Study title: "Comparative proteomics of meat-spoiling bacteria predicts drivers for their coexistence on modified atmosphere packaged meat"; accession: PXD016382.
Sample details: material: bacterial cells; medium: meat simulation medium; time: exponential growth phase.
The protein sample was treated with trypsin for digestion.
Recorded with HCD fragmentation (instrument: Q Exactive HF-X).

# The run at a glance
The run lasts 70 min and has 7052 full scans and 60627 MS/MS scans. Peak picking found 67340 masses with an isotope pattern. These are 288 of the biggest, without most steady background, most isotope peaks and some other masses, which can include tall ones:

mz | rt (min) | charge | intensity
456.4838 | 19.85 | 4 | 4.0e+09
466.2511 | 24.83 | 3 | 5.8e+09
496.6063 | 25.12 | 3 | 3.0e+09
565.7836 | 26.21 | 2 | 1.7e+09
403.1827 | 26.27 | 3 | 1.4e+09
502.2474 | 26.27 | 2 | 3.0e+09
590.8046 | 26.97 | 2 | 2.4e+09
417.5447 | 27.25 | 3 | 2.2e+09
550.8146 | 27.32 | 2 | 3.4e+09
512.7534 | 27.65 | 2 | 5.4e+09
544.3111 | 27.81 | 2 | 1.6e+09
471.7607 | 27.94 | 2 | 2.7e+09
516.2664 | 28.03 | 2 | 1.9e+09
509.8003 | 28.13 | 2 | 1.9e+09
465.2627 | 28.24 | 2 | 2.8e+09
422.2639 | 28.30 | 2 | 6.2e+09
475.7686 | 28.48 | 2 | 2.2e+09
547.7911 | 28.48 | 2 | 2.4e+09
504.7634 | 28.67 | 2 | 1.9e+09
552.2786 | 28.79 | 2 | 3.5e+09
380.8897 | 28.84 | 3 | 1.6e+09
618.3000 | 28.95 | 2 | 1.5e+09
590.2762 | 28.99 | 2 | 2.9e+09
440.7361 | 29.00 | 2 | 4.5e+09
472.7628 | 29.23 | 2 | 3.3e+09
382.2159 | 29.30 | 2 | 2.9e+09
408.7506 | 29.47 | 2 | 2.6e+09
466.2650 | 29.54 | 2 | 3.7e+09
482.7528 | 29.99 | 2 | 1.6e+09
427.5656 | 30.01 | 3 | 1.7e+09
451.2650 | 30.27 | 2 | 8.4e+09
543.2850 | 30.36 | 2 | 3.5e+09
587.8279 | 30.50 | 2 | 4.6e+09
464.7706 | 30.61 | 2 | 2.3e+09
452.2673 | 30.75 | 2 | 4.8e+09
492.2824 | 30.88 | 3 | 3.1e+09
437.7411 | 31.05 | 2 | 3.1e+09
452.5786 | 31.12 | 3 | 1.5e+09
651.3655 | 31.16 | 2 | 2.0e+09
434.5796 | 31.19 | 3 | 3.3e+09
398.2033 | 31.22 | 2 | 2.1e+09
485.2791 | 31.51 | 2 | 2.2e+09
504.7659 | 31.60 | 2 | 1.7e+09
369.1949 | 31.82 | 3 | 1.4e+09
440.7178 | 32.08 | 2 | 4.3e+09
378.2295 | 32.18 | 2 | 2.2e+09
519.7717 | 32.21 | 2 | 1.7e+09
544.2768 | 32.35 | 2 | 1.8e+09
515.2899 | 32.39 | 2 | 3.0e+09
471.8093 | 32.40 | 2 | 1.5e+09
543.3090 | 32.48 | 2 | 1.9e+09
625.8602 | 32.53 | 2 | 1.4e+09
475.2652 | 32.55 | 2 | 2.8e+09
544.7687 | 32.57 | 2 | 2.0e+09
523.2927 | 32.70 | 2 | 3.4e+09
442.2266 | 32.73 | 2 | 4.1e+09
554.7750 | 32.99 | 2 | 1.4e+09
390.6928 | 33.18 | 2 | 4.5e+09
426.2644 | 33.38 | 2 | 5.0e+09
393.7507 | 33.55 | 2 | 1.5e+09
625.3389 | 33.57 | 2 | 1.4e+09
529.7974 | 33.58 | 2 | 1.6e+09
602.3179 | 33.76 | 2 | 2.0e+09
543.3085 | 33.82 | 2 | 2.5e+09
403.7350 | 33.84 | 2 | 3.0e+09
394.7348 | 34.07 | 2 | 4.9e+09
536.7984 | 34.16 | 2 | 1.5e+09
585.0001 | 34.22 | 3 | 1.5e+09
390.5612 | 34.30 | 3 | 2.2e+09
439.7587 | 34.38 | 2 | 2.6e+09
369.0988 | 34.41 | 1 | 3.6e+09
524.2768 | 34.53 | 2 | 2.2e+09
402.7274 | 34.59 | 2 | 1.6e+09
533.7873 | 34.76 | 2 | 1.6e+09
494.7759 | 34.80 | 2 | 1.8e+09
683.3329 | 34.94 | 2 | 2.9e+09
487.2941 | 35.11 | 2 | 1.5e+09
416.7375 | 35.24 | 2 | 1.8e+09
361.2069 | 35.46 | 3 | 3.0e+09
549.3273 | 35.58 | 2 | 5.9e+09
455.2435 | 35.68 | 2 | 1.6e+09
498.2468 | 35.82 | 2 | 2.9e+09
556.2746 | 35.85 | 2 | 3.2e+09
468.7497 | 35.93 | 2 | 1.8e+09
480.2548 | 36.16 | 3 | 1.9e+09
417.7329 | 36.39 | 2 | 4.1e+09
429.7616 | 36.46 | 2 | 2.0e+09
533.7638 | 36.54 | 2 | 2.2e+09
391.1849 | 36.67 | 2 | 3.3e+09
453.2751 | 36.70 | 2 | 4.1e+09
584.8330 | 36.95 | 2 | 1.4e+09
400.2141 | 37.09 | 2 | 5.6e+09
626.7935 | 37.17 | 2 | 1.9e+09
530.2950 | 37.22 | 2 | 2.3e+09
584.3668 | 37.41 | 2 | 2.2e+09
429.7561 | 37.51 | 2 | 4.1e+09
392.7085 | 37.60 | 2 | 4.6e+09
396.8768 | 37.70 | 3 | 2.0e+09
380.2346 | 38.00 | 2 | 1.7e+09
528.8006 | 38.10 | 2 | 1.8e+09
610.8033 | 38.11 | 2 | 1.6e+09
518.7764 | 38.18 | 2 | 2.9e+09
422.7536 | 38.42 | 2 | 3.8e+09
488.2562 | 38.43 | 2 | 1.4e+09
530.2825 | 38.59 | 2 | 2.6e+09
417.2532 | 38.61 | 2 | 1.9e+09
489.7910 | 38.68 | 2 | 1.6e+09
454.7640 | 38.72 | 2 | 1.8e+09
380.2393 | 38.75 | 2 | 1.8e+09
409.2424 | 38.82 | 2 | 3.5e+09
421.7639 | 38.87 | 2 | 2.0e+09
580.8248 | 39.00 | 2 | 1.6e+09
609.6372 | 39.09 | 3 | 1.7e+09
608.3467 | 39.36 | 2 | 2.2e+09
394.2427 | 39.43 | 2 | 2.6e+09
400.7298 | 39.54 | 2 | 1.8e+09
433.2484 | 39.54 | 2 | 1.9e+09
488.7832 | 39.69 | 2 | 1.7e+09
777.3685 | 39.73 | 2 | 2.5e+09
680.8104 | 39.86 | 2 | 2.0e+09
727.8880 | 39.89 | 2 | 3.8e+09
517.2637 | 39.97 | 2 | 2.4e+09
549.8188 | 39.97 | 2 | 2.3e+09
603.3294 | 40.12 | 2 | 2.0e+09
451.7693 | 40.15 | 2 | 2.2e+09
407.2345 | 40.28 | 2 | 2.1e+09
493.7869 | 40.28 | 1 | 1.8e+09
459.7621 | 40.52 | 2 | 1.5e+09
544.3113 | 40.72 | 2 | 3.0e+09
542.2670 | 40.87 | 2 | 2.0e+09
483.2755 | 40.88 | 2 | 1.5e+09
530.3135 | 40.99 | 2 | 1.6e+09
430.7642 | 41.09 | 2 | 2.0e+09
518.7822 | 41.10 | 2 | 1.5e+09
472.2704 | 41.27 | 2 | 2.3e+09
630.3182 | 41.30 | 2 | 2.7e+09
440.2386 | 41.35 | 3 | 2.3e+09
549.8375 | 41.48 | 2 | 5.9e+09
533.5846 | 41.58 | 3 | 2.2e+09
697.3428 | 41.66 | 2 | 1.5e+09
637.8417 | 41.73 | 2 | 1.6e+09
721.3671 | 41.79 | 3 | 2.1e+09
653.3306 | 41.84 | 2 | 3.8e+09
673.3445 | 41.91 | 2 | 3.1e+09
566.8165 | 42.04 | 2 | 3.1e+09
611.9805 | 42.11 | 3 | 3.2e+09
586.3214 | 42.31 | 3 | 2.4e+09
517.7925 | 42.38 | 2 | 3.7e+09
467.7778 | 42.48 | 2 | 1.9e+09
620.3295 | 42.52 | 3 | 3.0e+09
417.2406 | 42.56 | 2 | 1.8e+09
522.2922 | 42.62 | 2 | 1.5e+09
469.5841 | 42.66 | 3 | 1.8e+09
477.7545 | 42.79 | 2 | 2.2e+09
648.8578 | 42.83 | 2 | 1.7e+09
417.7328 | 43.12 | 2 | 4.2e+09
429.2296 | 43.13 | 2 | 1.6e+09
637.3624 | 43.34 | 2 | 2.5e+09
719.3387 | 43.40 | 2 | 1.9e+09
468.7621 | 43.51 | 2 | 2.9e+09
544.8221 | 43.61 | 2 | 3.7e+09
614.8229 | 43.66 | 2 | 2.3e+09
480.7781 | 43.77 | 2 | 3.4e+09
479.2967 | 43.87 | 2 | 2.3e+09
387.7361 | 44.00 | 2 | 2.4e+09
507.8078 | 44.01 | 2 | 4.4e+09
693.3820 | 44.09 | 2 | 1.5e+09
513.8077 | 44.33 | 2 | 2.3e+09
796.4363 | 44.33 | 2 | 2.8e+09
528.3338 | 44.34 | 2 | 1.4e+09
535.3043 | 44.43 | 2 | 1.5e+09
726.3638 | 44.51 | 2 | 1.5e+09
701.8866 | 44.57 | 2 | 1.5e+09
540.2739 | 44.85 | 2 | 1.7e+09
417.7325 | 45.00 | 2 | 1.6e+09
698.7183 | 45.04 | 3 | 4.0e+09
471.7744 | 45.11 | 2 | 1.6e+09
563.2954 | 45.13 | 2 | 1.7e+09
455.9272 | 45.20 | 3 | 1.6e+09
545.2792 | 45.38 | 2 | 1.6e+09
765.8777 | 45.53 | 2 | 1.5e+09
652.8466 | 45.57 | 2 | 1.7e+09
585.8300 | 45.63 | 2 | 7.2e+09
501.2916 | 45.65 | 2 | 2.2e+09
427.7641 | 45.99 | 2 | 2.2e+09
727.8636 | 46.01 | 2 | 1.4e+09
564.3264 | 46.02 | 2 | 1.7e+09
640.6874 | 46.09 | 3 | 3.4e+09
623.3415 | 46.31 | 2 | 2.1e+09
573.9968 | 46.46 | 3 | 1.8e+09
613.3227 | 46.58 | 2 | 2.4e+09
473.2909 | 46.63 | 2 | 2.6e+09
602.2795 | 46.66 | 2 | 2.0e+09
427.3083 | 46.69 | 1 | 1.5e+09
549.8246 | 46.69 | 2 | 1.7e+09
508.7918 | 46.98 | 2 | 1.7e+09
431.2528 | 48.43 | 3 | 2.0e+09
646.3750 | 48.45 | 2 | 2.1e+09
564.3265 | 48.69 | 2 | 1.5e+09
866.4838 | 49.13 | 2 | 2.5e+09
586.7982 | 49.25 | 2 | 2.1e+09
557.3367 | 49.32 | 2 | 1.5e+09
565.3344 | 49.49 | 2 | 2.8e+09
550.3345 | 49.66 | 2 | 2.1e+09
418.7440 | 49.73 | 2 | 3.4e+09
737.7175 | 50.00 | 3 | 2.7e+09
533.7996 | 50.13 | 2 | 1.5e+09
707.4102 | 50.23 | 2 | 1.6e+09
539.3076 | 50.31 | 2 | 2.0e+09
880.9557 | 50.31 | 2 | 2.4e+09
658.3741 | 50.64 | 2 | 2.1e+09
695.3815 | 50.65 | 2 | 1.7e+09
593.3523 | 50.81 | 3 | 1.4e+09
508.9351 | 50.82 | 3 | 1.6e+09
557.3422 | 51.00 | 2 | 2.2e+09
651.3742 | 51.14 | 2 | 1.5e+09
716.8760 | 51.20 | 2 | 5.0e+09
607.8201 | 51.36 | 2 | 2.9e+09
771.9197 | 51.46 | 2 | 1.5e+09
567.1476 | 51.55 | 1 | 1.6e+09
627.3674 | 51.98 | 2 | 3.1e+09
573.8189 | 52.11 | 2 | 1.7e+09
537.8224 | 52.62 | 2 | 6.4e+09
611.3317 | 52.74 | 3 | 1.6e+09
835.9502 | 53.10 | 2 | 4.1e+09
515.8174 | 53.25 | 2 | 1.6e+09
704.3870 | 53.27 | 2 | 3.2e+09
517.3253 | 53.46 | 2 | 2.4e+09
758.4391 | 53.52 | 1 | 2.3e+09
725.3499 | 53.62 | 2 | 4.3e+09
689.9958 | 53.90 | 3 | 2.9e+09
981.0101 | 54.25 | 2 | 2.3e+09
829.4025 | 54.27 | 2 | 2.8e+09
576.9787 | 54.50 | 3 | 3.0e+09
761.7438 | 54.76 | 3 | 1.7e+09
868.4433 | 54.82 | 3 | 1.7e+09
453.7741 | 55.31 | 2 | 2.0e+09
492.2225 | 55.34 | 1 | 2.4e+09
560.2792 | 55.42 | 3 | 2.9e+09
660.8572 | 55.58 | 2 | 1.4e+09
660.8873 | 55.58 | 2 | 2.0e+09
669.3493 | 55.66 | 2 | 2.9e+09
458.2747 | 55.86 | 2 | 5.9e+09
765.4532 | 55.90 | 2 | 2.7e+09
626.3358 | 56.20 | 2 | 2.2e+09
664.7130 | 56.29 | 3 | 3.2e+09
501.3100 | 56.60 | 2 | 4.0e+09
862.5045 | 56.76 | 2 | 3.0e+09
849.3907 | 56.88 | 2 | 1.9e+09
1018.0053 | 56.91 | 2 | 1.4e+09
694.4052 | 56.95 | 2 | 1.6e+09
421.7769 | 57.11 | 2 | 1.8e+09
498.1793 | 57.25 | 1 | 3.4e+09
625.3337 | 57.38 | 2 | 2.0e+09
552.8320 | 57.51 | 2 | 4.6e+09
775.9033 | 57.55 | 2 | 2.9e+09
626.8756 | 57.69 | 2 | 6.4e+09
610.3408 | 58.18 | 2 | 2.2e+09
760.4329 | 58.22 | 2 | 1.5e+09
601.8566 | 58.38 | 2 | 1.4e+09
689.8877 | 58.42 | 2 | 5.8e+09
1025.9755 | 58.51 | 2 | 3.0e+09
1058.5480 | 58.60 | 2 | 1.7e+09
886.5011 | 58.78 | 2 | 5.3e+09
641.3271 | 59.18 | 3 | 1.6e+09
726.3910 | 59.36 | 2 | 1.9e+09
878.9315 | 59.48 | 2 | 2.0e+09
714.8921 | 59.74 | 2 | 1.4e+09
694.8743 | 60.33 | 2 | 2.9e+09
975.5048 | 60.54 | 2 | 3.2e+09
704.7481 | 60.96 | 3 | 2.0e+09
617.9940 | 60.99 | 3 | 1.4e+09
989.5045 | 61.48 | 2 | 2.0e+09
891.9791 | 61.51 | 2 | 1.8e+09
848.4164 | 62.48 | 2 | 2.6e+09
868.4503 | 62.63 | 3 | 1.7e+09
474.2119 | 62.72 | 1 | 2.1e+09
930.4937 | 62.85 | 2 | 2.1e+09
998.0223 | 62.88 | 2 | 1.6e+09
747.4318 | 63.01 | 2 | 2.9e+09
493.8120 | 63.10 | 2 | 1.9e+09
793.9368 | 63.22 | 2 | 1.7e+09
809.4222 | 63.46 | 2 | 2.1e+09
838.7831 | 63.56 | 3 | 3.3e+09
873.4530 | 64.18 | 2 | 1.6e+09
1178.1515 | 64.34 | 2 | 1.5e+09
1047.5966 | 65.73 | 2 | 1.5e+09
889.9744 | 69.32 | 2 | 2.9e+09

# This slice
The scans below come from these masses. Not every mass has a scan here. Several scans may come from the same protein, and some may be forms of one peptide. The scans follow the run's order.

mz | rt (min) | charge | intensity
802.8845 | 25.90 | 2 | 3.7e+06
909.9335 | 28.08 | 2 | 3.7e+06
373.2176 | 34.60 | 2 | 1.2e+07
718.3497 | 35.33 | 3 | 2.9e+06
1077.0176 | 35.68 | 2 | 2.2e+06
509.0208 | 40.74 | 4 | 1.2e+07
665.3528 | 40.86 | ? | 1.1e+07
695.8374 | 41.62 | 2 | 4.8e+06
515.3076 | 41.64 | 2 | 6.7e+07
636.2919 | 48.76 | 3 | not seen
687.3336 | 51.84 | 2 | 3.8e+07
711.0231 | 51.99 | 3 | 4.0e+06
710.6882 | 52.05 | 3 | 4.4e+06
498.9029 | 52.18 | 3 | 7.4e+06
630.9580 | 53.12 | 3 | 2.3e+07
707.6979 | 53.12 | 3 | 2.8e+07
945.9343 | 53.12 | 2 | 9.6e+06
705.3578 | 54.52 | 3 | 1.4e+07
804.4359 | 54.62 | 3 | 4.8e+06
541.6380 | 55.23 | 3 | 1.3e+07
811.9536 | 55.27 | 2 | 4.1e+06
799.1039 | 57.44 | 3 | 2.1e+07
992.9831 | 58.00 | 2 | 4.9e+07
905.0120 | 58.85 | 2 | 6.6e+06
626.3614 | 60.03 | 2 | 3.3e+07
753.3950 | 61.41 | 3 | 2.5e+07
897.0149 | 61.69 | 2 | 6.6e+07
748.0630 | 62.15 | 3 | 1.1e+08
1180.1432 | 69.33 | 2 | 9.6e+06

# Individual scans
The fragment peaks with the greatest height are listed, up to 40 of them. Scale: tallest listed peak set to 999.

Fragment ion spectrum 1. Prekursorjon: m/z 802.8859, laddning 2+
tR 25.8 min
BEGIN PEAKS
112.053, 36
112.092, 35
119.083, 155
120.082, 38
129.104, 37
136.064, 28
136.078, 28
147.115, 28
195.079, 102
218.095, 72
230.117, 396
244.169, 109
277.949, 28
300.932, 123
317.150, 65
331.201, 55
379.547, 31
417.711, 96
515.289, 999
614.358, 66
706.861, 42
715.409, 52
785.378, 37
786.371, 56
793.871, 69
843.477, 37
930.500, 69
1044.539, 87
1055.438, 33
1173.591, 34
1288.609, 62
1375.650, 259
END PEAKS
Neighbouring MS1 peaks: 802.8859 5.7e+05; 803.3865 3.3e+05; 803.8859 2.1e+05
Marked peaks: 147.115 [y1]; 244.169 [y2]; 331.201 [y3]; 515.289 [y5]; 614.358 [y6]; 715.409 [y7]; 930.500 [y9]; 1044.539 [y10]; 1173.591 [y11]; 1288.609 [y12]; 1375.650 [y13]; 230.117 [b2]; 317.150 [b3]; 129.104 [y1-H2O]
Potential peptides:
#1 TQSDENSQTVPSSPK 99%

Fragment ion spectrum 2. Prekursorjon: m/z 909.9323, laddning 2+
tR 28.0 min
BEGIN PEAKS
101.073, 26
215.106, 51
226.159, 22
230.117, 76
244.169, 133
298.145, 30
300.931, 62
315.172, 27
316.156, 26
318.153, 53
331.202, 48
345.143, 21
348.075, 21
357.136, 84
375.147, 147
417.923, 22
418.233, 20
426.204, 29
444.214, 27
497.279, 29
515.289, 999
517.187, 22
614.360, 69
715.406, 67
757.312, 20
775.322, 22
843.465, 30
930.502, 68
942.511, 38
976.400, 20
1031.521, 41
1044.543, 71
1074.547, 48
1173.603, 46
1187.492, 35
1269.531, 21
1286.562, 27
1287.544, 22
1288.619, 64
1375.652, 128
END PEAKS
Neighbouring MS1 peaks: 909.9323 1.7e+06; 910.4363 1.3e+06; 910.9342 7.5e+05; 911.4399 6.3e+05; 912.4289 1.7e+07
Compared with scan 1, this peptide measures about 214.09 Da heavier. The peaks in common include scan 1's y5, y6, y7, y9, y10, y11, y12 and y13. Shifted by that mass: that scan's b2 to 444.214 (b4 here).
Marked peaks: 244.169 [y2]; 331.202 [y3]; 418.233 [y4]; 515.289 [y5]; 614.360 [y6]; 715.406 [y7]; 843.465 [y8]; 930.502 [y9]; 1044.543 [y10]; 1173.603 [y11]; 1288.619 [y12]; 1375.652 [y13]; 215.106 [b2]; 316.156 [b3]; 444.214 [b4]; 775.322 [b7]; 976.400 [b9]; 226.159 [y2-H2O]; 497.279 [y5-H2O]; 298.145 [b3-H2O]; 426.204 [b4-H2O]; 757.312 [b7-H2O]; 1187.492 [b11-H2O]; 1286.562 [b12-H2O]; 1287.544 [b12-NH3]; 230.117 [TQ internal]; 345.143 [DTQ internal]; 101.073 [imm Q]
Potential peptides:
#1 VDTQSDENSQTVPSSPK 99%

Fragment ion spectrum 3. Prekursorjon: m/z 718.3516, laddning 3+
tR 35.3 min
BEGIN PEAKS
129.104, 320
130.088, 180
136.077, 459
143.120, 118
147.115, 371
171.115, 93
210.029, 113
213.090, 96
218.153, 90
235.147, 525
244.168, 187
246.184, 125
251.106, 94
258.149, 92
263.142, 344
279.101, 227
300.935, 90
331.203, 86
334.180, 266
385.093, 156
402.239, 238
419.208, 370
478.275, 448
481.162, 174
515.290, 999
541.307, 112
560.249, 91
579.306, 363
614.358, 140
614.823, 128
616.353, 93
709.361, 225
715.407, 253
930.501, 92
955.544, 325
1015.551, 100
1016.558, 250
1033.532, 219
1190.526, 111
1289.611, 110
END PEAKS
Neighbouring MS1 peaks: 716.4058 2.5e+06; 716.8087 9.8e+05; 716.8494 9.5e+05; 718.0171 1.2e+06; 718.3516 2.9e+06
Marked peaks: 147.115 [y1]; 244.168 [y2]; 331.203 [y3]; 515.290 [y5]; 258.149 [y5++]; 614.358 [y6]; 715.407 [y7]; 930.501 [y9]; 263.142 [b2]; 334.180 [b3]; 129.104 [y1-H2O]; 130.088 [y1-NH3]; 235.147 [a2]; 143.120 [VA-CO internal]; 171.115 [VA internal]; 136.077 [imm Y]
Potential peptides:
#1 YVAVDTQSDENSQTVPSSPK via the M+1 peak 85%

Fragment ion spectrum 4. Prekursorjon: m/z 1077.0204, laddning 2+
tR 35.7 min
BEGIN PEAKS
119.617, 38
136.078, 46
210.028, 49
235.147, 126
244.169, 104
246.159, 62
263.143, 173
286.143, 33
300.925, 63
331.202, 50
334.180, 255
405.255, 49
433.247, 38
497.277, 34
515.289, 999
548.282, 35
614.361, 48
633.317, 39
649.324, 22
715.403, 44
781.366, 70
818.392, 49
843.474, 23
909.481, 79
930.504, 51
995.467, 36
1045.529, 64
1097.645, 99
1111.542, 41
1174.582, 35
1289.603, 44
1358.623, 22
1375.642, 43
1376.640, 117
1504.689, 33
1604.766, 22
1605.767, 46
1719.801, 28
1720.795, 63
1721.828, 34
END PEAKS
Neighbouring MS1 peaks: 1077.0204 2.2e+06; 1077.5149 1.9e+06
Compared with scan 2, this peptide measures about 334.18 Da heavier. Recurring here: scan 2's y2, y3, y5, y6, y7, y8 and y9.
Marked peaks: 244.169 [y2]; 331.202 [y3]; 515.289 [y5]; 614.361 [y6]; 715.403 [y7]; 843.474 [y8]; 930.504 [y9]; 1045.529 [y10]; 1174.582 [y11]; 1289.603 [y12]; 1376.640 [y13]; 1504.689 [y14]; 1605.767 [y15]; 1720.795 [y16]; 995.467 [y19++]; 263.143 [b2]; 334.180 [b3]; 433.247 [b4]; 548.282 [b5]; 649.324 [b6]; 497.277 [y5-H2O]; 1358.623 [y13-H2O]; 235.147 [a2]; 405.255 [a4]; 286.143 [AVD internal]; 136.078 [imm Y]
Potential peptides:
#1 YVAVDTQSDEN[Deamidated]SQTVPSSPK 90%

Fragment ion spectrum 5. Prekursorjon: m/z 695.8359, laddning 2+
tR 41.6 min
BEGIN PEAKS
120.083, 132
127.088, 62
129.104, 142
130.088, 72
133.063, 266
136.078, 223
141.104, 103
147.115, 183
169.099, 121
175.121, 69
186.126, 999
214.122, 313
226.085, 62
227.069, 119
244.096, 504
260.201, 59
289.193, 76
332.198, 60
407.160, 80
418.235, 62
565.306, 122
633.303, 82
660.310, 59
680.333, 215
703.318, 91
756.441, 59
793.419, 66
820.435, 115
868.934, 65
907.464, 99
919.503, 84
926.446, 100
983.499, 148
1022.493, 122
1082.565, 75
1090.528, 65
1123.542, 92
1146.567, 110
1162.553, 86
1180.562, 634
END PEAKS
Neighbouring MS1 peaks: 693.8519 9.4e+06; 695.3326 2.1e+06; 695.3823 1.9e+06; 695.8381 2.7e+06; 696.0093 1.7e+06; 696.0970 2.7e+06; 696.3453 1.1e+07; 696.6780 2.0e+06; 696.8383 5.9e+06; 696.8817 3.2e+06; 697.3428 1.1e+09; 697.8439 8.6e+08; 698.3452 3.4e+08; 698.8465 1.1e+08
Marked peaks: 147.115 [y1]; 260.201 [y2]; 820.435 [y7]; 983.499 [y8]; 1146.567 [y9]; 244.096 [b2]; 407.160 [b3]; 129.104 [y1-H2O]; 130.088 [y1-NH3]; 756.441 [y7-CH4SO]; 919.503 [y8-CH4SO]; 1082.565 [y9-CH4SO]; 226.085 [b2-H2O]; 227.069 [b2-NH3]; 136.078 [imm Y]
Potential peptides:
#1 DQYYNM[Oxidation]GEILK via the M+1 peak 99%

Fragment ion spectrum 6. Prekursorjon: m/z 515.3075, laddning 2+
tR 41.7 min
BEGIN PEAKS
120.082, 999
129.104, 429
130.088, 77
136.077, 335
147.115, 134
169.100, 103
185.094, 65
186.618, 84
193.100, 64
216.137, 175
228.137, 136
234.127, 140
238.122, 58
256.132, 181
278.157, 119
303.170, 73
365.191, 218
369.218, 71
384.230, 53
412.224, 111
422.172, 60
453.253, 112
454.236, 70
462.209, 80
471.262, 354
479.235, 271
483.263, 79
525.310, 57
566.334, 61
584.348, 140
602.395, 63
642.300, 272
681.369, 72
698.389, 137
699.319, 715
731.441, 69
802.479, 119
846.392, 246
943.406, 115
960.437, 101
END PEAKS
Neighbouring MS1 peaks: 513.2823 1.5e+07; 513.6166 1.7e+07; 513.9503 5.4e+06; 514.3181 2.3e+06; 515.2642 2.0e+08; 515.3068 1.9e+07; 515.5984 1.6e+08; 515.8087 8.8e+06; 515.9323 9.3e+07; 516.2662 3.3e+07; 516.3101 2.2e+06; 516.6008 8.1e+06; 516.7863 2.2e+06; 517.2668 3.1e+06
Marked peaks: 147.115 [y1]; 602.395 [y6]; 731.441 [y7]; 802.479 [y8]; 228.137 [b3]; 129.104 [y1-H2O]; 130.088 [y1-NH3]
Potential peptides:
#1 AGVAEIVTAAK 90%
Probable second peptide in the scan: SKSPALNFGYNSMK, charge 3, m/z 515.26; its peaks: 216.137 [b2]; 278.157 [y2]; 303.170 [b3]; 365.191 [y3]; 471.262 [b5]; 479.235 [y4]; 584.348 [b6]; 642.300 [y5]; 698.389 [b7]; 699.319 [y6]; 846.392 [y7]; 960.437 [y8]

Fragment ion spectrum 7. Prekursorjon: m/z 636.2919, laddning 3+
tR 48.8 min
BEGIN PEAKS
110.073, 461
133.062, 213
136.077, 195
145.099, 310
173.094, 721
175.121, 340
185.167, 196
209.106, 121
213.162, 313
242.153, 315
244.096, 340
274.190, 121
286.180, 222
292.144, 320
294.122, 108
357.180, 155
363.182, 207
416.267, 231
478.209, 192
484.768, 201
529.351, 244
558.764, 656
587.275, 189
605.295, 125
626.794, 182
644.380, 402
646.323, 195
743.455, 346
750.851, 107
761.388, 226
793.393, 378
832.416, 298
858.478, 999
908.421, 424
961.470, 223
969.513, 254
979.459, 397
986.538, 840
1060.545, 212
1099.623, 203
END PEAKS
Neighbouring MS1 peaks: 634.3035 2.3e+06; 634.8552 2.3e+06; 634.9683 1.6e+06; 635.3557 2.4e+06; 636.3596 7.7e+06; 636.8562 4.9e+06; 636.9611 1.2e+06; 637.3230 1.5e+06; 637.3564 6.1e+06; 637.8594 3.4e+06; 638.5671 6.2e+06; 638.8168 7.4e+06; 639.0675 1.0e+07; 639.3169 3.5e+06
Marked peaks: 175.121 [y1]; 793.393 [y6]; 750.851 [y12++]; 244.096 [b2]; 136.077 [imm Y]
Potential peptides:
#1 DQYYNMGEILKDDM[Oxidation]R 85%

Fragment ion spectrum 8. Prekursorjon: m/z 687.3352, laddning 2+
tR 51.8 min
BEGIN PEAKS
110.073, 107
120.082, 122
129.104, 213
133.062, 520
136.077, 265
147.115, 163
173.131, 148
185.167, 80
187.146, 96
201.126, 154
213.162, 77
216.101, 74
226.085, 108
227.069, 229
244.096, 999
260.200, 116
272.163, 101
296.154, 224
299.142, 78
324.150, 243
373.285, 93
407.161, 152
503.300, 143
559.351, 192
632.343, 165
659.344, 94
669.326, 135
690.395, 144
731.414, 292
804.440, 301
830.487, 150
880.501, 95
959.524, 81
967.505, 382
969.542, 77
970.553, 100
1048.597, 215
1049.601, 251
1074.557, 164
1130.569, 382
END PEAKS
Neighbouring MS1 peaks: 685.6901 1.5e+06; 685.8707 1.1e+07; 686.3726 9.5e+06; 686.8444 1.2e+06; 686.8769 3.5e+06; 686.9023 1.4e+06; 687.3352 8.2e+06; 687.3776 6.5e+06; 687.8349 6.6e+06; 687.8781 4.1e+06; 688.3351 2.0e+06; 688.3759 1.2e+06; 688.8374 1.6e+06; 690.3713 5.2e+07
Marked peaks: 147.115 [y1]; 260.200 [y2]; 373.285 [y3]; 559.351 [y5]; 690.395 [y6]; 804.440 [y7]; 967.505 [y8]; 1130.569 [y9]; 244.096 [b2]; 407.161 [b3]; 129.104 [y1-H2O]; 226.085 [b2-H2O]; 227.069 [b2-NH3]; 216.101 [a2]; 136.077 [imm Y]
Potential peptides:
#1 DQYYNMGEILK 99%

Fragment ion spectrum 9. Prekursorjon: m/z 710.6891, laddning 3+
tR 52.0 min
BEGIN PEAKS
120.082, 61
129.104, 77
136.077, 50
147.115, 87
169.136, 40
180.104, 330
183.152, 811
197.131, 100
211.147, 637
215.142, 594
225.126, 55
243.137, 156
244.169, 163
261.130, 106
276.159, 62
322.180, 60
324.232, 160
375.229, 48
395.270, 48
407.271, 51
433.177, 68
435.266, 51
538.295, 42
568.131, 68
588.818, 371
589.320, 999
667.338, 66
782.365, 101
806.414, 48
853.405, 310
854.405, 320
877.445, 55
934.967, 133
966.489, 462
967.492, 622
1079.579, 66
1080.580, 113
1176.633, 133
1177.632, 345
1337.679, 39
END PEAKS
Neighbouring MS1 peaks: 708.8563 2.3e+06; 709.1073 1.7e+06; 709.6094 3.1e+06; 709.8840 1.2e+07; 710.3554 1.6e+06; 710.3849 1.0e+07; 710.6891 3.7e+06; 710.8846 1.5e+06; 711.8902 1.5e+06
Marked peaks: 147.115 [y1]; 806.414 [y7]; 877.445 [y8]; 1337.679 [y12]; 934.967 [y17++]; 261.130 [b2]; 129.104 [y1-H2O]; 197.131 [b2-CH4SO]; 120.082 [imm F]; 136.077 [imm Y]
Potential peptides:
#1 IM[Oxidation]PDGYVFAELASNTDNKK via the M+1 peak 80%

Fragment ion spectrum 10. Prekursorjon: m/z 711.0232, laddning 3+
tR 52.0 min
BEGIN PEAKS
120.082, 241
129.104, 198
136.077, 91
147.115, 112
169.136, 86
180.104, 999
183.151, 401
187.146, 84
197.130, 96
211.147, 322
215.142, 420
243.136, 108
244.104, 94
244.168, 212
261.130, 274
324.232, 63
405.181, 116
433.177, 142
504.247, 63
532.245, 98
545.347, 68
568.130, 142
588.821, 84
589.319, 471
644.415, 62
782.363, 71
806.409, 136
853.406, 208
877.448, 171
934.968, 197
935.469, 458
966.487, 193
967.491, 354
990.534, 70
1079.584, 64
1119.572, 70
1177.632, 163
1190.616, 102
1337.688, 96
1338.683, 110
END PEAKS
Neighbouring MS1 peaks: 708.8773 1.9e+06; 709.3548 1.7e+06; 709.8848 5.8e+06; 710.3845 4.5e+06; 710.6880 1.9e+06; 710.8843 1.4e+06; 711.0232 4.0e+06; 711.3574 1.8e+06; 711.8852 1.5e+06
Marked peaks: 147.115 [y1]; 806.409 [y7]; 877.448 [y8]; 990.534 [y9]; 1119.572 [y10]; 1190.616 [y11]; 1337.688 [y12]; 934.968 [y17++]; 261.130 [b2]; 129.104 [y1-H2O]; 197.130 [b2-CH4SO]; 433.177 [PDGY internal]; 532.245 [PDGYV internal]; 120.082 [imm F]; 136.077 [imm Y]; 935.469 [y17++ isotope]; 1338.683 [y12 isotope]
Potential peptides:
#1 IM[Oxidation]PDGYVFAELASNTDNKK via the M+2 peak 90%

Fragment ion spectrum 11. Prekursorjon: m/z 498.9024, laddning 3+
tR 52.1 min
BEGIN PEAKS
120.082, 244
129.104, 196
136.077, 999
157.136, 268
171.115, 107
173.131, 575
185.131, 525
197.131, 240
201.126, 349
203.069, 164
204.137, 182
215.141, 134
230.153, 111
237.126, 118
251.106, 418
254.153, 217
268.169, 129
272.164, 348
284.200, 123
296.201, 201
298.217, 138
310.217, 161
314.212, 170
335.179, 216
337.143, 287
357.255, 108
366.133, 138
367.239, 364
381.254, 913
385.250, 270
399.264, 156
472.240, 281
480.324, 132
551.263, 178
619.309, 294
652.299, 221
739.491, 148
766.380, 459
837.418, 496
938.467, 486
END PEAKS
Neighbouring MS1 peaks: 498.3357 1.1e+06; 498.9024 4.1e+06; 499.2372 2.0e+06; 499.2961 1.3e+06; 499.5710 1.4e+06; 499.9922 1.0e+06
Marked peaks: no ion series assigned
Potential peptides: unidentified

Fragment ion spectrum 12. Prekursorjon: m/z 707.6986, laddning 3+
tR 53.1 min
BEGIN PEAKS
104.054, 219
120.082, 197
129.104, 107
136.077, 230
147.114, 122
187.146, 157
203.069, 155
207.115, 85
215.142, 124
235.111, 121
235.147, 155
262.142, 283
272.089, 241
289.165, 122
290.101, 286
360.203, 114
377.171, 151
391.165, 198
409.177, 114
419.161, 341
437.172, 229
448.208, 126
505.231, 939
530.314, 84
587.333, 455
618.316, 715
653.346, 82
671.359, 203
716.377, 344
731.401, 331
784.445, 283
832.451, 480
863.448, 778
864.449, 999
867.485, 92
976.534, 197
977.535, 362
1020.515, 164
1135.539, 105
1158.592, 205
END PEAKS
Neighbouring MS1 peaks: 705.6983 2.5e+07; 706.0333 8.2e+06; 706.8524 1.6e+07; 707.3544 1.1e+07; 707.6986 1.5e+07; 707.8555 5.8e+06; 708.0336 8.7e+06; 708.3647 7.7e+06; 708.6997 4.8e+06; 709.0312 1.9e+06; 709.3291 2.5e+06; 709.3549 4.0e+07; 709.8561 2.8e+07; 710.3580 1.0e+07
Marked peaks: 147.114 [y1]; 262.142 [y2]; 377.171 [y3]; 448.208 [y4]; 505.231 [y5]; 618.316 [y6]; 731.401 [y7]; 832.451 [y8]; 1020.515 [y10]; 1135.539 [y11]; 671.359 [b6]; 784.445 [b7]; 1158.592 [b11]; 129.104 [y1-H2O]; 653.346 [b6-H2O]; 867.485 [b8-H2O]; 235.147 [a2]; 187.146 [TL-CO internal]; 215.142 [TL internal]; 104.054 [imm M]; 136.077 [imm Y]
Potential peptides:
#1 YVGHTLITTDGMTLLGADDK 99%
Probable second peptide in the scan: SDSFIFEGGLAGGR, charge 2, m/z 706.85; its peaks: 203.069 [b2]; 289.165 [y3]; 290.101 [b3]; 360.203 [y4]; 437.172 [b4]; 530.314 [y6]; 587.333 [y7]; 716.377 [y8]; 863.448 [y9]; 976.534 [y10]

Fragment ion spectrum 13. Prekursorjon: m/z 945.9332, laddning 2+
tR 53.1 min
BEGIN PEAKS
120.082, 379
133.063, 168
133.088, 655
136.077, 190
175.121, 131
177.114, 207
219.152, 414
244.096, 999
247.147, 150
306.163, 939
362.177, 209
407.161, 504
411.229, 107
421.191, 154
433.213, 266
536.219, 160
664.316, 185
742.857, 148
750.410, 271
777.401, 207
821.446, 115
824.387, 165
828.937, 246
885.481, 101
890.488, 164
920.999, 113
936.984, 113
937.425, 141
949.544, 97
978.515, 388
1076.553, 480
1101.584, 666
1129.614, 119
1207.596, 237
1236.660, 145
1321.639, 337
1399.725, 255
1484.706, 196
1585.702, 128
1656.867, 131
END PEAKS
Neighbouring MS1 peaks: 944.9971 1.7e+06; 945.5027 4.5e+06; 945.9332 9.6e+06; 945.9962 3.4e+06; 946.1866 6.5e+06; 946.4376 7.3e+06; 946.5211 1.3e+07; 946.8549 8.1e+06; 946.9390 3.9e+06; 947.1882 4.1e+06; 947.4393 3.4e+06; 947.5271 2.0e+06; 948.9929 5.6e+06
Compared with scan 7, this peptide measures about 16.00 Da lighter. The peaks in common include that scan's b2 and y1. Shifted by that mass, divided by the ion's charge: scan 7's y6 to 777.401, y12++ to 742.857.
Marked peaks: 175.121 [y1]; 306.163 [y2]; 421.191 [y3]; 536.219 [y4]; 664.316 [y5]; 777.401 [y6]; 890.488 [y7]; 1076.553 [y9]; 1207.596 [y10]; 1321.639 [y11]; 1484.706 [y12]; 742.857 [y12++]; 824.387 [y13++]; 244.096 [b2]; 407.161 [b3]; 1585.702 [b13]; 937.425 [precursor-NH3++]; 136.077 [imm Y]
Potential peptides:
#1 DQYYNMGEILKDDMR 99%

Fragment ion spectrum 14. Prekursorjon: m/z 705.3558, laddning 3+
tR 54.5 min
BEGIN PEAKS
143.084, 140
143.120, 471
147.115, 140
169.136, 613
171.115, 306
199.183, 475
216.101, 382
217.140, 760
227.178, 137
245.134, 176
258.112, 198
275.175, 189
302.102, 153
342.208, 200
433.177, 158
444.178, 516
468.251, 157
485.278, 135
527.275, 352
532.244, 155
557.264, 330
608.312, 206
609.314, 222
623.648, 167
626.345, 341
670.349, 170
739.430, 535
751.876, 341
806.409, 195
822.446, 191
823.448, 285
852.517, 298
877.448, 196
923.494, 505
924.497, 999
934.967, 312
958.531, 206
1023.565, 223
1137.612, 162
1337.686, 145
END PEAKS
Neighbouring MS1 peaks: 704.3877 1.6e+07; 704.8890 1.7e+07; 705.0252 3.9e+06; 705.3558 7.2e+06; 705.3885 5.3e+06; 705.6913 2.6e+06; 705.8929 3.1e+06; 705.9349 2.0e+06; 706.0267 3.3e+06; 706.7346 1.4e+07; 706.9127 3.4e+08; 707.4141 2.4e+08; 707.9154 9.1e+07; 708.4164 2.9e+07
Marked peaks: 147.115 [y1]; 806.409 [y7]; 877.448 [y8]; 1337.686 [y12]; 934.967 [y17++]; 623.648 [y17+++]; 245.134 [b2]; 217.140 [a2]
Potential peptides:
#1 IMPDGYVFAELASNTDNKK via the M+1 peak 90%

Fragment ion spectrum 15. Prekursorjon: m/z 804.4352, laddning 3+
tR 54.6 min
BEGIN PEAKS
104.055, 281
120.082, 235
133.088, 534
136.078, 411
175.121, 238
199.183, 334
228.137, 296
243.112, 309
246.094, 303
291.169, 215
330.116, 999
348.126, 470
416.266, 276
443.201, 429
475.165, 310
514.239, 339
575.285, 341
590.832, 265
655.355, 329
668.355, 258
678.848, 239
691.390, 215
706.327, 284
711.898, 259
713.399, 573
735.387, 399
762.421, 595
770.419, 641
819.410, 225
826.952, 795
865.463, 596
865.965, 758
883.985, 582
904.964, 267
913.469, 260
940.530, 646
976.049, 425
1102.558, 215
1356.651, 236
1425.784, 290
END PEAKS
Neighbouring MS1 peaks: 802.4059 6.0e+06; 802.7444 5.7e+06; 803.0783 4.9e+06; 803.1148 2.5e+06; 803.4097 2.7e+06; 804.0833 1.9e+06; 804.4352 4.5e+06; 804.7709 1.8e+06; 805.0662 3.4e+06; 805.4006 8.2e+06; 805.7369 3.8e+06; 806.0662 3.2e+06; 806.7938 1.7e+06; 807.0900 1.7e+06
Marked peaks: 291.169 [y3]; 1102.558 [y11]; 1425.784 [y14]; 713.399 [y14++]; 770.419 [y15++]; 826.952 [y16++]; 883.985 [y17++]; 940.530 [y18++]; 976.049 [y19++]; 348.126 [b3]; 330.116 [b3-H2O]; 443.201 [b4-H2O]; 514.239 [b5-H2O]; 228.137 [LN internal]; 104.055 [imm M]
Potential peptides:
#1 EAM[Oxidation]LALNINPIIEPVRGGTDGSK 90%

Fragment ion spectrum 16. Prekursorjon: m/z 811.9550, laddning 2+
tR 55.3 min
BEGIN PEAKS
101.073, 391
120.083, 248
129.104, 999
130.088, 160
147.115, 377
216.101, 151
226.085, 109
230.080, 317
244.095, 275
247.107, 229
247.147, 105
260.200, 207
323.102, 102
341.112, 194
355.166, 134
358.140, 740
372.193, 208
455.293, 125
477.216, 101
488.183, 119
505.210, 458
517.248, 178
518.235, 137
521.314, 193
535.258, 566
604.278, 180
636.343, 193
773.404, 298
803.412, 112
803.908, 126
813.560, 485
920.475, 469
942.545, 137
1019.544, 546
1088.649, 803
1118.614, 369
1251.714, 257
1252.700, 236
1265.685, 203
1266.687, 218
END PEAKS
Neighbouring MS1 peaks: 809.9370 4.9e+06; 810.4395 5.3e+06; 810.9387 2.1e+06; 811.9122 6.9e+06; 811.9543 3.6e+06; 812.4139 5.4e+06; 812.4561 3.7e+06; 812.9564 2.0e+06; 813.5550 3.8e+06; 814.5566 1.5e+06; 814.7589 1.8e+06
Marked peaks: 147.115 [y1]; 260.200 [y2]; 1088.649 [y9]; 1251.714 [y10]; 244.095 [b2]; 372.193 [b3]; 535.258 [b4]; 129.104 [y1-H2O]; 130.088 [y1-NH3]; 226.085 [b2-H2O]; 355.166 [b3-NH3]; 517.248 [b4-H2O]; 518.235 [b4-NH3]; 216.101 [a2]; 101.073 [imm Q]; 120.083 [imm F]
Potential peptides:
#1 NEKYPELTQLFLK 90%

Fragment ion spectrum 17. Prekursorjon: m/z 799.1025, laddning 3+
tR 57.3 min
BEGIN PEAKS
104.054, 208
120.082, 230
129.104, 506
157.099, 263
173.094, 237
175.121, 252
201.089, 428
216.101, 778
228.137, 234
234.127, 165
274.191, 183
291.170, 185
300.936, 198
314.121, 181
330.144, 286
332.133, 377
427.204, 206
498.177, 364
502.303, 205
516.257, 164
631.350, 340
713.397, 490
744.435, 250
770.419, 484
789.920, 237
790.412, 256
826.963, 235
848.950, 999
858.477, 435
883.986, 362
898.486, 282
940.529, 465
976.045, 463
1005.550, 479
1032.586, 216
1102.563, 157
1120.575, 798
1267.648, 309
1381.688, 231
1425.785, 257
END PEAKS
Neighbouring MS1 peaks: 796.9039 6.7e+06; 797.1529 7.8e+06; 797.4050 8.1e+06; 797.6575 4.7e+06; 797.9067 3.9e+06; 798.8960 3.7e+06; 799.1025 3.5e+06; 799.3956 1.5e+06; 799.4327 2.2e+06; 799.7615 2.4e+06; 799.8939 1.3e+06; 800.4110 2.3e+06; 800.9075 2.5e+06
Relative to scan 15, the neutral mass is about 16.00 Da lighter. Shared peaks include scan 15's y11, y14, y14++, y15++, y16++, y17++, y18++ and y19++. Shifted by that mass: that scan's b3 to 332.133.
Marked peaks: 291.170 [y3]; 1102.563 [y11]; 1425.785 [y14]; 713.397 [y14++]; 770.419 [y15++]; 826.963 [y16++]; 883.986 [y17++]; 940.529 [y18++]; 976.045 [y19++]; 1032.586 [y20++]; 201.089 [b2]; 332.133 [b3]; 516.257 [b5]; 129.104 [y1-H2O]; 314.121 [b3-H2O]; 427.204 [b4-H2O]; 173.094 [a2]; 104.054 [imm M]
Potential peptides:
#1 EAMLALNINPIIEPVRGGTDGSK 90%
Probable second peptide in the scan: TNNFDFNLEEVVR, charge 2, m/z 798.89; its peaks: 175.121 [y1]; 216.101 [b2]; 274.191 [y2]; 330.144 [b3]; 502.303 [y4]; 631.350 [y5]; 744.435 [y6]; 858.477 [y7]; 1005.550 [y8]; 1120.575 [y9]; 1267.648 [y10]; 1381.688 [y11]

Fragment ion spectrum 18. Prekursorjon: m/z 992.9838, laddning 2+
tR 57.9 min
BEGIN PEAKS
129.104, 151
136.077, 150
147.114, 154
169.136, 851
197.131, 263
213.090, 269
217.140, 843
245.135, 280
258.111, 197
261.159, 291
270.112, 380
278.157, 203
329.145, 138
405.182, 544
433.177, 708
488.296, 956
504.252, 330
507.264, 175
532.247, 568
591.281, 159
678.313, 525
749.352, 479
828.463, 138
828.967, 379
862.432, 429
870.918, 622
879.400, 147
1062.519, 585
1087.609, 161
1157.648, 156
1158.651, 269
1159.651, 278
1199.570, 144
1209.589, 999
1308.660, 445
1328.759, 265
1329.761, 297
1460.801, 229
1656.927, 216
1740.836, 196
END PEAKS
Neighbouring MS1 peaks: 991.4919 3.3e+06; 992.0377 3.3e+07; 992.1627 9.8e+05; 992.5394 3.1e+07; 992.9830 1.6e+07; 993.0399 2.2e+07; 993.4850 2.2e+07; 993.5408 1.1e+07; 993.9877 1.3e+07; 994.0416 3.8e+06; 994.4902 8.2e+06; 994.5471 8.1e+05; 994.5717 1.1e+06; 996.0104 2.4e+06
Marked peaks: 147.114 [y1]; 261.159 [y2]; 591.281 [y5]; 678.313 [y6]; 749.352 [y7]; 862.432 [y8]; 1062.519 [y10]; 1209.589 [y11]; 1308.660 [y12]; 1740.836 [y16]; 870.918 [y16++]; 245.135 [b2]; 129.104 [y1-H2O]; 217.140 [a2]; 213.090 [PD internal]; 270.112 [PDG internal]; 433.177 [PDGY internal]; 532.247 [PDGYV internal]; 136.077 [imm Y]
Potential peptides:
#1 IMPDGYVFAELASNTDNK 99%

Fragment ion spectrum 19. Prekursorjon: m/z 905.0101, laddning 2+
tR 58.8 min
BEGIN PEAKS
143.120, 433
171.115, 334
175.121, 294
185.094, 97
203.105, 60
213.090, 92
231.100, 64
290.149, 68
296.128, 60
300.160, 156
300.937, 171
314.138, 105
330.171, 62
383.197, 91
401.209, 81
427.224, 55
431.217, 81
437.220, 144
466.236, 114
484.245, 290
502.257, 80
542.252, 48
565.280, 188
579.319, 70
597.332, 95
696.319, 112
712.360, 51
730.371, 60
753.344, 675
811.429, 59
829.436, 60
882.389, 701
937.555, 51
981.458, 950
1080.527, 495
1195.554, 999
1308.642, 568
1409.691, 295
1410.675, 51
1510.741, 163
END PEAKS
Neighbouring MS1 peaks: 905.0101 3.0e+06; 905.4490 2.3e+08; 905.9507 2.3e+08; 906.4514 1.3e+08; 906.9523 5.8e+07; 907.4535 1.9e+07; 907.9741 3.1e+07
Marked peaks: 175.121 [y1]; 937.555 [y8]
Potential peptides:
#1 EAM[Oxidation]LALNINPIIEPVR 45%
#2 ELGTFLFEKQGRNIR via the M+1 peak 15%
Different peptides fit this precursor.

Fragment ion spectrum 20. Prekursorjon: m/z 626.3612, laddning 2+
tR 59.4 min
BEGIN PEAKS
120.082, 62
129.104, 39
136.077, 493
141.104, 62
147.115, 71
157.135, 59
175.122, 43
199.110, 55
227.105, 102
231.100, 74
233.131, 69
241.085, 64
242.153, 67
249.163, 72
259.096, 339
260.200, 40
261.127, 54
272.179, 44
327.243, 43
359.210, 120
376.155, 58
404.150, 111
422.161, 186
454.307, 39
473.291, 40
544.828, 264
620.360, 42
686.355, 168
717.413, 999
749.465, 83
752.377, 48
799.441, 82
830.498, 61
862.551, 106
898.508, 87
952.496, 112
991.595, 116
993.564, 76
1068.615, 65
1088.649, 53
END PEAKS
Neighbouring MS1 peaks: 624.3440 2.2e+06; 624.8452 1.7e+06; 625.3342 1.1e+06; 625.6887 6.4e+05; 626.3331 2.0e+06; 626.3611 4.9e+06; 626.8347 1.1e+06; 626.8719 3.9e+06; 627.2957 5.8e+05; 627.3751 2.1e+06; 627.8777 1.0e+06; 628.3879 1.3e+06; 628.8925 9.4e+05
Relative to scan 16, this peptide measures about 371.19 Da lighter. The peaks in common include that scan's y1, y2 and y9.
Marked peaks: 147.115 [y1]; 260.200 [y2]; 749.465 [y6]; 862.551 [y7]; 991.595 [y8]; 1088.649 [y9]; 544.828 [y9++]; 261.127 [b2]; 129.104 [y1-H2O]; 233.131 [a2]; 120.082 [imm F]; 136.077 [imm Y]
Potential peptides:
#1 YPELTQLFLK 99%
Probable second peptide in the scan: AIGLVIPELDGR, charge 2, m/z 626.88; its peaks: 175.122 [y1]; 242.153 [b3]; 454.307 [b5]; 686.355 [y6]; 799.441 [y7]; 898.508 [y8]; 1068.615 [y10]

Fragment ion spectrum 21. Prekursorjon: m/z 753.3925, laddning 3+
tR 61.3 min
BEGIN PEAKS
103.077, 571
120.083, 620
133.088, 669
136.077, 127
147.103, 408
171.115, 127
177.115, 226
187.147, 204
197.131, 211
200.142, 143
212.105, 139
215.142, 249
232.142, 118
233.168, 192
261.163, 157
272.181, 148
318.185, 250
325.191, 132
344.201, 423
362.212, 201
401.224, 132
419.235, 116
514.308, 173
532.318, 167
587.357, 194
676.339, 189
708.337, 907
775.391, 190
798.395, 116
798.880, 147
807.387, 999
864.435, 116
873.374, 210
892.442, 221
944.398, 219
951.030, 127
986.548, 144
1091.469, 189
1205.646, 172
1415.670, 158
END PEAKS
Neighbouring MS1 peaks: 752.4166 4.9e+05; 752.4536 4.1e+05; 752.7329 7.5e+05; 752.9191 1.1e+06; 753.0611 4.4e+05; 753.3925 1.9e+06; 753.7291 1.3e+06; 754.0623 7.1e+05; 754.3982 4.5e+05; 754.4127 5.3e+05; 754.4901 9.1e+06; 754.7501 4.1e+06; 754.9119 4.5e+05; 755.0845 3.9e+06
Marked peaks: 232.142 [y2]; 873.374 [y8]; 1415.670 [y13]; 708.337 [y13++]; 807.387 [y15++]; 892.442 [y17++]; 215.142 [b2]; 362.212 [b3]; 532.318 [b5]; 676.339 [y13-CH4SO++]; 775.391 [y15-CH4SO++]; 798.880 [y15-NH3++]; 197.131 [b2-H2O]; 344.201 [b3-H2O]; 514.308 [b5-H2O]; 187.147 [a2]; 171.115 [LG internal]; 212.105 [PN internal]; 233.168 [FL-CO internal]; 261.163 [FL internal]; 318.185 [FLG internal]; 325.191 [PNL internal]; 419.235 [TFLG internal]; 120.083 [imm F]
Potential peptides:
#1 ITFLGLPTPNLFAGGENM[Oxidation]HGR 99%

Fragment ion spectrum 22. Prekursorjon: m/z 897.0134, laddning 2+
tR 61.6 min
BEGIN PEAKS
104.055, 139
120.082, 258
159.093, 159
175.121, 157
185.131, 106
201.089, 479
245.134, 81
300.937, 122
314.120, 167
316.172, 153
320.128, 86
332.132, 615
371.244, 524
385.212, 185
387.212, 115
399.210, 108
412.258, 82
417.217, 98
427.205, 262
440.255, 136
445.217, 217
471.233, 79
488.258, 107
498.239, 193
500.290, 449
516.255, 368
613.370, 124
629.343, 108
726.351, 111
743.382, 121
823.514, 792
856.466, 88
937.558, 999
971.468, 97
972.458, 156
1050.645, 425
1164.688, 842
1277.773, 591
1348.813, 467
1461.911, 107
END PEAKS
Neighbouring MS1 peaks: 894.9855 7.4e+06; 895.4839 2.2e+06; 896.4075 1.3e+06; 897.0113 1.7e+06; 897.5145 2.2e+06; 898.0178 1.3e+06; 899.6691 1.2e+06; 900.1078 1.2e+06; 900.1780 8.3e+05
Against scan 17, the neutral mass is about 602.27 Da lighter. The peaks in common include scan 17's b2, b3 and b5. Moved by the same mass: that scan's y11 to 500.290 (y4 here), y14 to 823.514 (y7 here).
Marked peaks: 175.121 [y1]; 371.244 [y3]; 500.290 [y4]; 613.370 [y5]; 823.514 [y7]; 937.558 [y8]; 1050.645 [y9]; 1164.688 [y10]; 1277.773 [y11]; 1348.813 [y12]; 201.089 [b2]; 332.132 [b3]; 445.217 [b4]; 516.255 [b5]; 629.343 [b6]; 743.382 [b7]; 856.466 [b8]; 314.120 [b3-H2O]; 427.205 [b4-H2O]; 498.239 [b5-H2O]; 726.351 [b7-NH3]; 488.258 [a5]; 185.131 [LA internal]; 245.134 [ML internal]; 316.172 [AML internal]; 387.212 [AMLA internal]; 412.258 [LALN internal]; 104.055 [imm M]
Potential peptides:
#1 EAMLALNINPIIEPVR 99%

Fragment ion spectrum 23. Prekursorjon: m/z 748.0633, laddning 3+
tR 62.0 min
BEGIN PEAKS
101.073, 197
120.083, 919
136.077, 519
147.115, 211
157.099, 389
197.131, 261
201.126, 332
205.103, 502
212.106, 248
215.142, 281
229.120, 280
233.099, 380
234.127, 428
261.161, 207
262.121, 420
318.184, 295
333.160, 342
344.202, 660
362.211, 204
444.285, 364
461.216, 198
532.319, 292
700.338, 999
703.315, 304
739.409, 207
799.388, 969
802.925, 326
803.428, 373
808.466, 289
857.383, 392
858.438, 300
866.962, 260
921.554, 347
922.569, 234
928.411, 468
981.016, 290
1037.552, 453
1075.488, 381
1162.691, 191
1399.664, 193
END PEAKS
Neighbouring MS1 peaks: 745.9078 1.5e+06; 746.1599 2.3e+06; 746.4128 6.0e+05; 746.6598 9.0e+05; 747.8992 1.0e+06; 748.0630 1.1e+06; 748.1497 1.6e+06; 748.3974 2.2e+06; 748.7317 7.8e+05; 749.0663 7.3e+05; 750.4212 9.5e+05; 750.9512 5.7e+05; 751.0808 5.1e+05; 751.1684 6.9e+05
Compared with scan 21, this peptide measures about 15.99 Da lighter. The peaks in common include that scan's b2, b3 and b5. Shifted by that mass, divided by the ion's charge: scan 21's y8 to 857.383, y13 to 1399.664, y13++ to 700.338, y15++ to 799.388.
Marked peaks: 857.383 [y8]; 928.411 [y9]; 1075.488 [y10]; 1399.664 [y13]; 700.338 [y13++]; 799.388 [y15++]; 215.142 [b2]; 362.211 [b3]; 532.319 [b5]; 197.131 [b2-H2O]; 344.202 [b3-H2O]; 212.106 [PN internal]; 261.161 [FL internal]; 318.184 [FLG internal]; 120.083 [imm F]
Potential peptides:
#1 ITFLGLPTPNLFAGGENMHGR 90%
Probable second peptide in the scan: NFAQILTFGTLAAK, charge 2, m/z 747.93; its peaks: 147.115 [y1]; 262.121 [b2]; 333.160 [b3]; 461.216 [b4]; 808.466 [y8]; 921.554 [y9]; 1162.691 [y11]

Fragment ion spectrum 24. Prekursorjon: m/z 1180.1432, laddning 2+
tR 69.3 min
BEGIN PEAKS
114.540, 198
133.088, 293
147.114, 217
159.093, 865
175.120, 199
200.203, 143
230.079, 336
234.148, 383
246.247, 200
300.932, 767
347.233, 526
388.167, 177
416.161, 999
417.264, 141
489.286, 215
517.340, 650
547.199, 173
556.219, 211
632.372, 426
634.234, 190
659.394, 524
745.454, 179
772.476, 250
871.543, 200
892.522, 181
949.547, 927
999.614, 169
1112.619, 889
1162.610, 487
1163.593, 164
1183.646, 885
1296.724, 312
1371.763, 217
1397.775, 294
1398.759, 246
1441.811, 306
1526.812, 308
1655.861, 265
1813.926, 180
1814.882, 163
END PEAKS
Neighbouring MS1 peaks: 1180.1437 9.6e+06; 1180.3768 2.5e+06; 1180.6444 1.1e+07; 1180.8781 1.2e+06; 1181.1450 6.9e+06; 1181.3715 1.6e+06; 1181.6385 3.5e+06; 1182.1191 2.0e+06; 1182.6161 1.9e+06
Marked peaks: 175.120 [y1]; 489.286 [y4]; 659.394 [y6]; 772.476 [y7]; 871.543 [y8]; 999.614 [y9]; 1441.811 [y13]
Potential peptides:
#1 EVDFLSNLAEELQVIGLTNVR 90%

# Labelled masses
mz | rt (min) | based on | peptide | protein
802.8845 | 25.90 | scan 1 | TQSDENSQTVPSSPK | pepT
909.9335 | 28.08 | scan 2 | VDTQSDENSQTVPSSPK | pepT
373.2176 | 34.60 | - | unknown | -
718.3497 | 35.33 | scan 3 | YVAVDTQSDENSQTVPSSPK via the M+1 peak | pepT
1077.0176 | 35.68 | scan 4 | YVAVDTQSDEN[Deamidated]SQTVPSSPK | pepT
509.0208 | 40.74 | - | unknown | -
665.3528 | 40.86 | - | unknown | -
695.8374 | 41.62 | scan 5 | DQYYNM[Oxidation]GEILK via the M+1 peak | pepT
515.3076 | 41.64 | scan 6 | AGVAEIVTAAK | pepT
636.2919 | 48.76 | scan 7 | DQYYNMGEILKDDM[Oxidation]R | pepT
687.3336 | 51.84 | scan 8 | DQYYNMGEILK | pepT
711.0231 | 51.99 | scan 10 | IM[Oxidation]PDGYVFAELASNTDNKK via the M+2 peak | pepT
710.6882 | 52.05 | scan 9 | IM[Oxidation]PDGYVFAELASNTDNKK via the M+1 peak (uncertain) | pepT, if the peptide is right
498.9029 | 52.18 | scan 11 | unknown | -
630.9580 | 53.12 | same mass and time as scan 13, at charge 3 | DQYYNMGEILKDDMR | pepT
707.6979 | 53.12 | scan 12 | YVGHTLITTDGMTLLGADDK | pepT
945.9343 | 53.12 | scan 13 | DQYYNMGEILKDDMR | pepT
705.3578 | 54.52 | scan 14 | IMPDGYVFAELASNTDNKK via the M+1 peak | pepT
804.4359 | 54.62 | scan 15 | EAM[Oxidation]LALNINPIIEPVRGGTDGSK | pepT
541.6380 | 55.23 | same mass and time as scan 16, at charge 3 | NEKYPELTQLFLK | pepT
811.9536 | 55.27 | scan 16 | NEKYPELTQLFLK | pepT
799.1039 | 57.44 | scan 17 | EAMLALNINPIIEPVRGGTDGSK | pepT
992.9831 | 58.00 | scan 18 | IMPDGYVFAELASNTDNK | pepT
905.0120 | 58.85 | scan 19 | EAM[Oxidation]LALNINPIIEPVR (only a guess) | pepT, if the peptide is right
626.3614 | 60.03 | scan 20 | YPELTQLFLK | pepT
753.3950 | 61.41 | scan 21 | ITFLGLPTPNLFAGGENM[Oxidation]HGR | pepT
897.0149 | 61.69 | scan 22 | EAMLALNINPIIEPVR | pepT
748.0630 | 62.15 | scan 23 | ITFLGLPTPNLFAGGENMHGR | pepT
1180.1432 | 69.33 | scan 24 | EVDFLSNLAEELQVIGLTNVR | pepT

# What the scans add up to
- Scans 1, 2, 3, 4, 5, 6, 7, 8, 10, 12, 13, 14, 15, 16, 17, 18, 20, 21, 22, 23 and 24: 15 peptides of Peptidase T (pepT, A0AB35FZT8). These scans cover residues 3-75, 129-159, 323-337 and 344-387 of its 411 residues. Scans 9 and 19 may belong here too.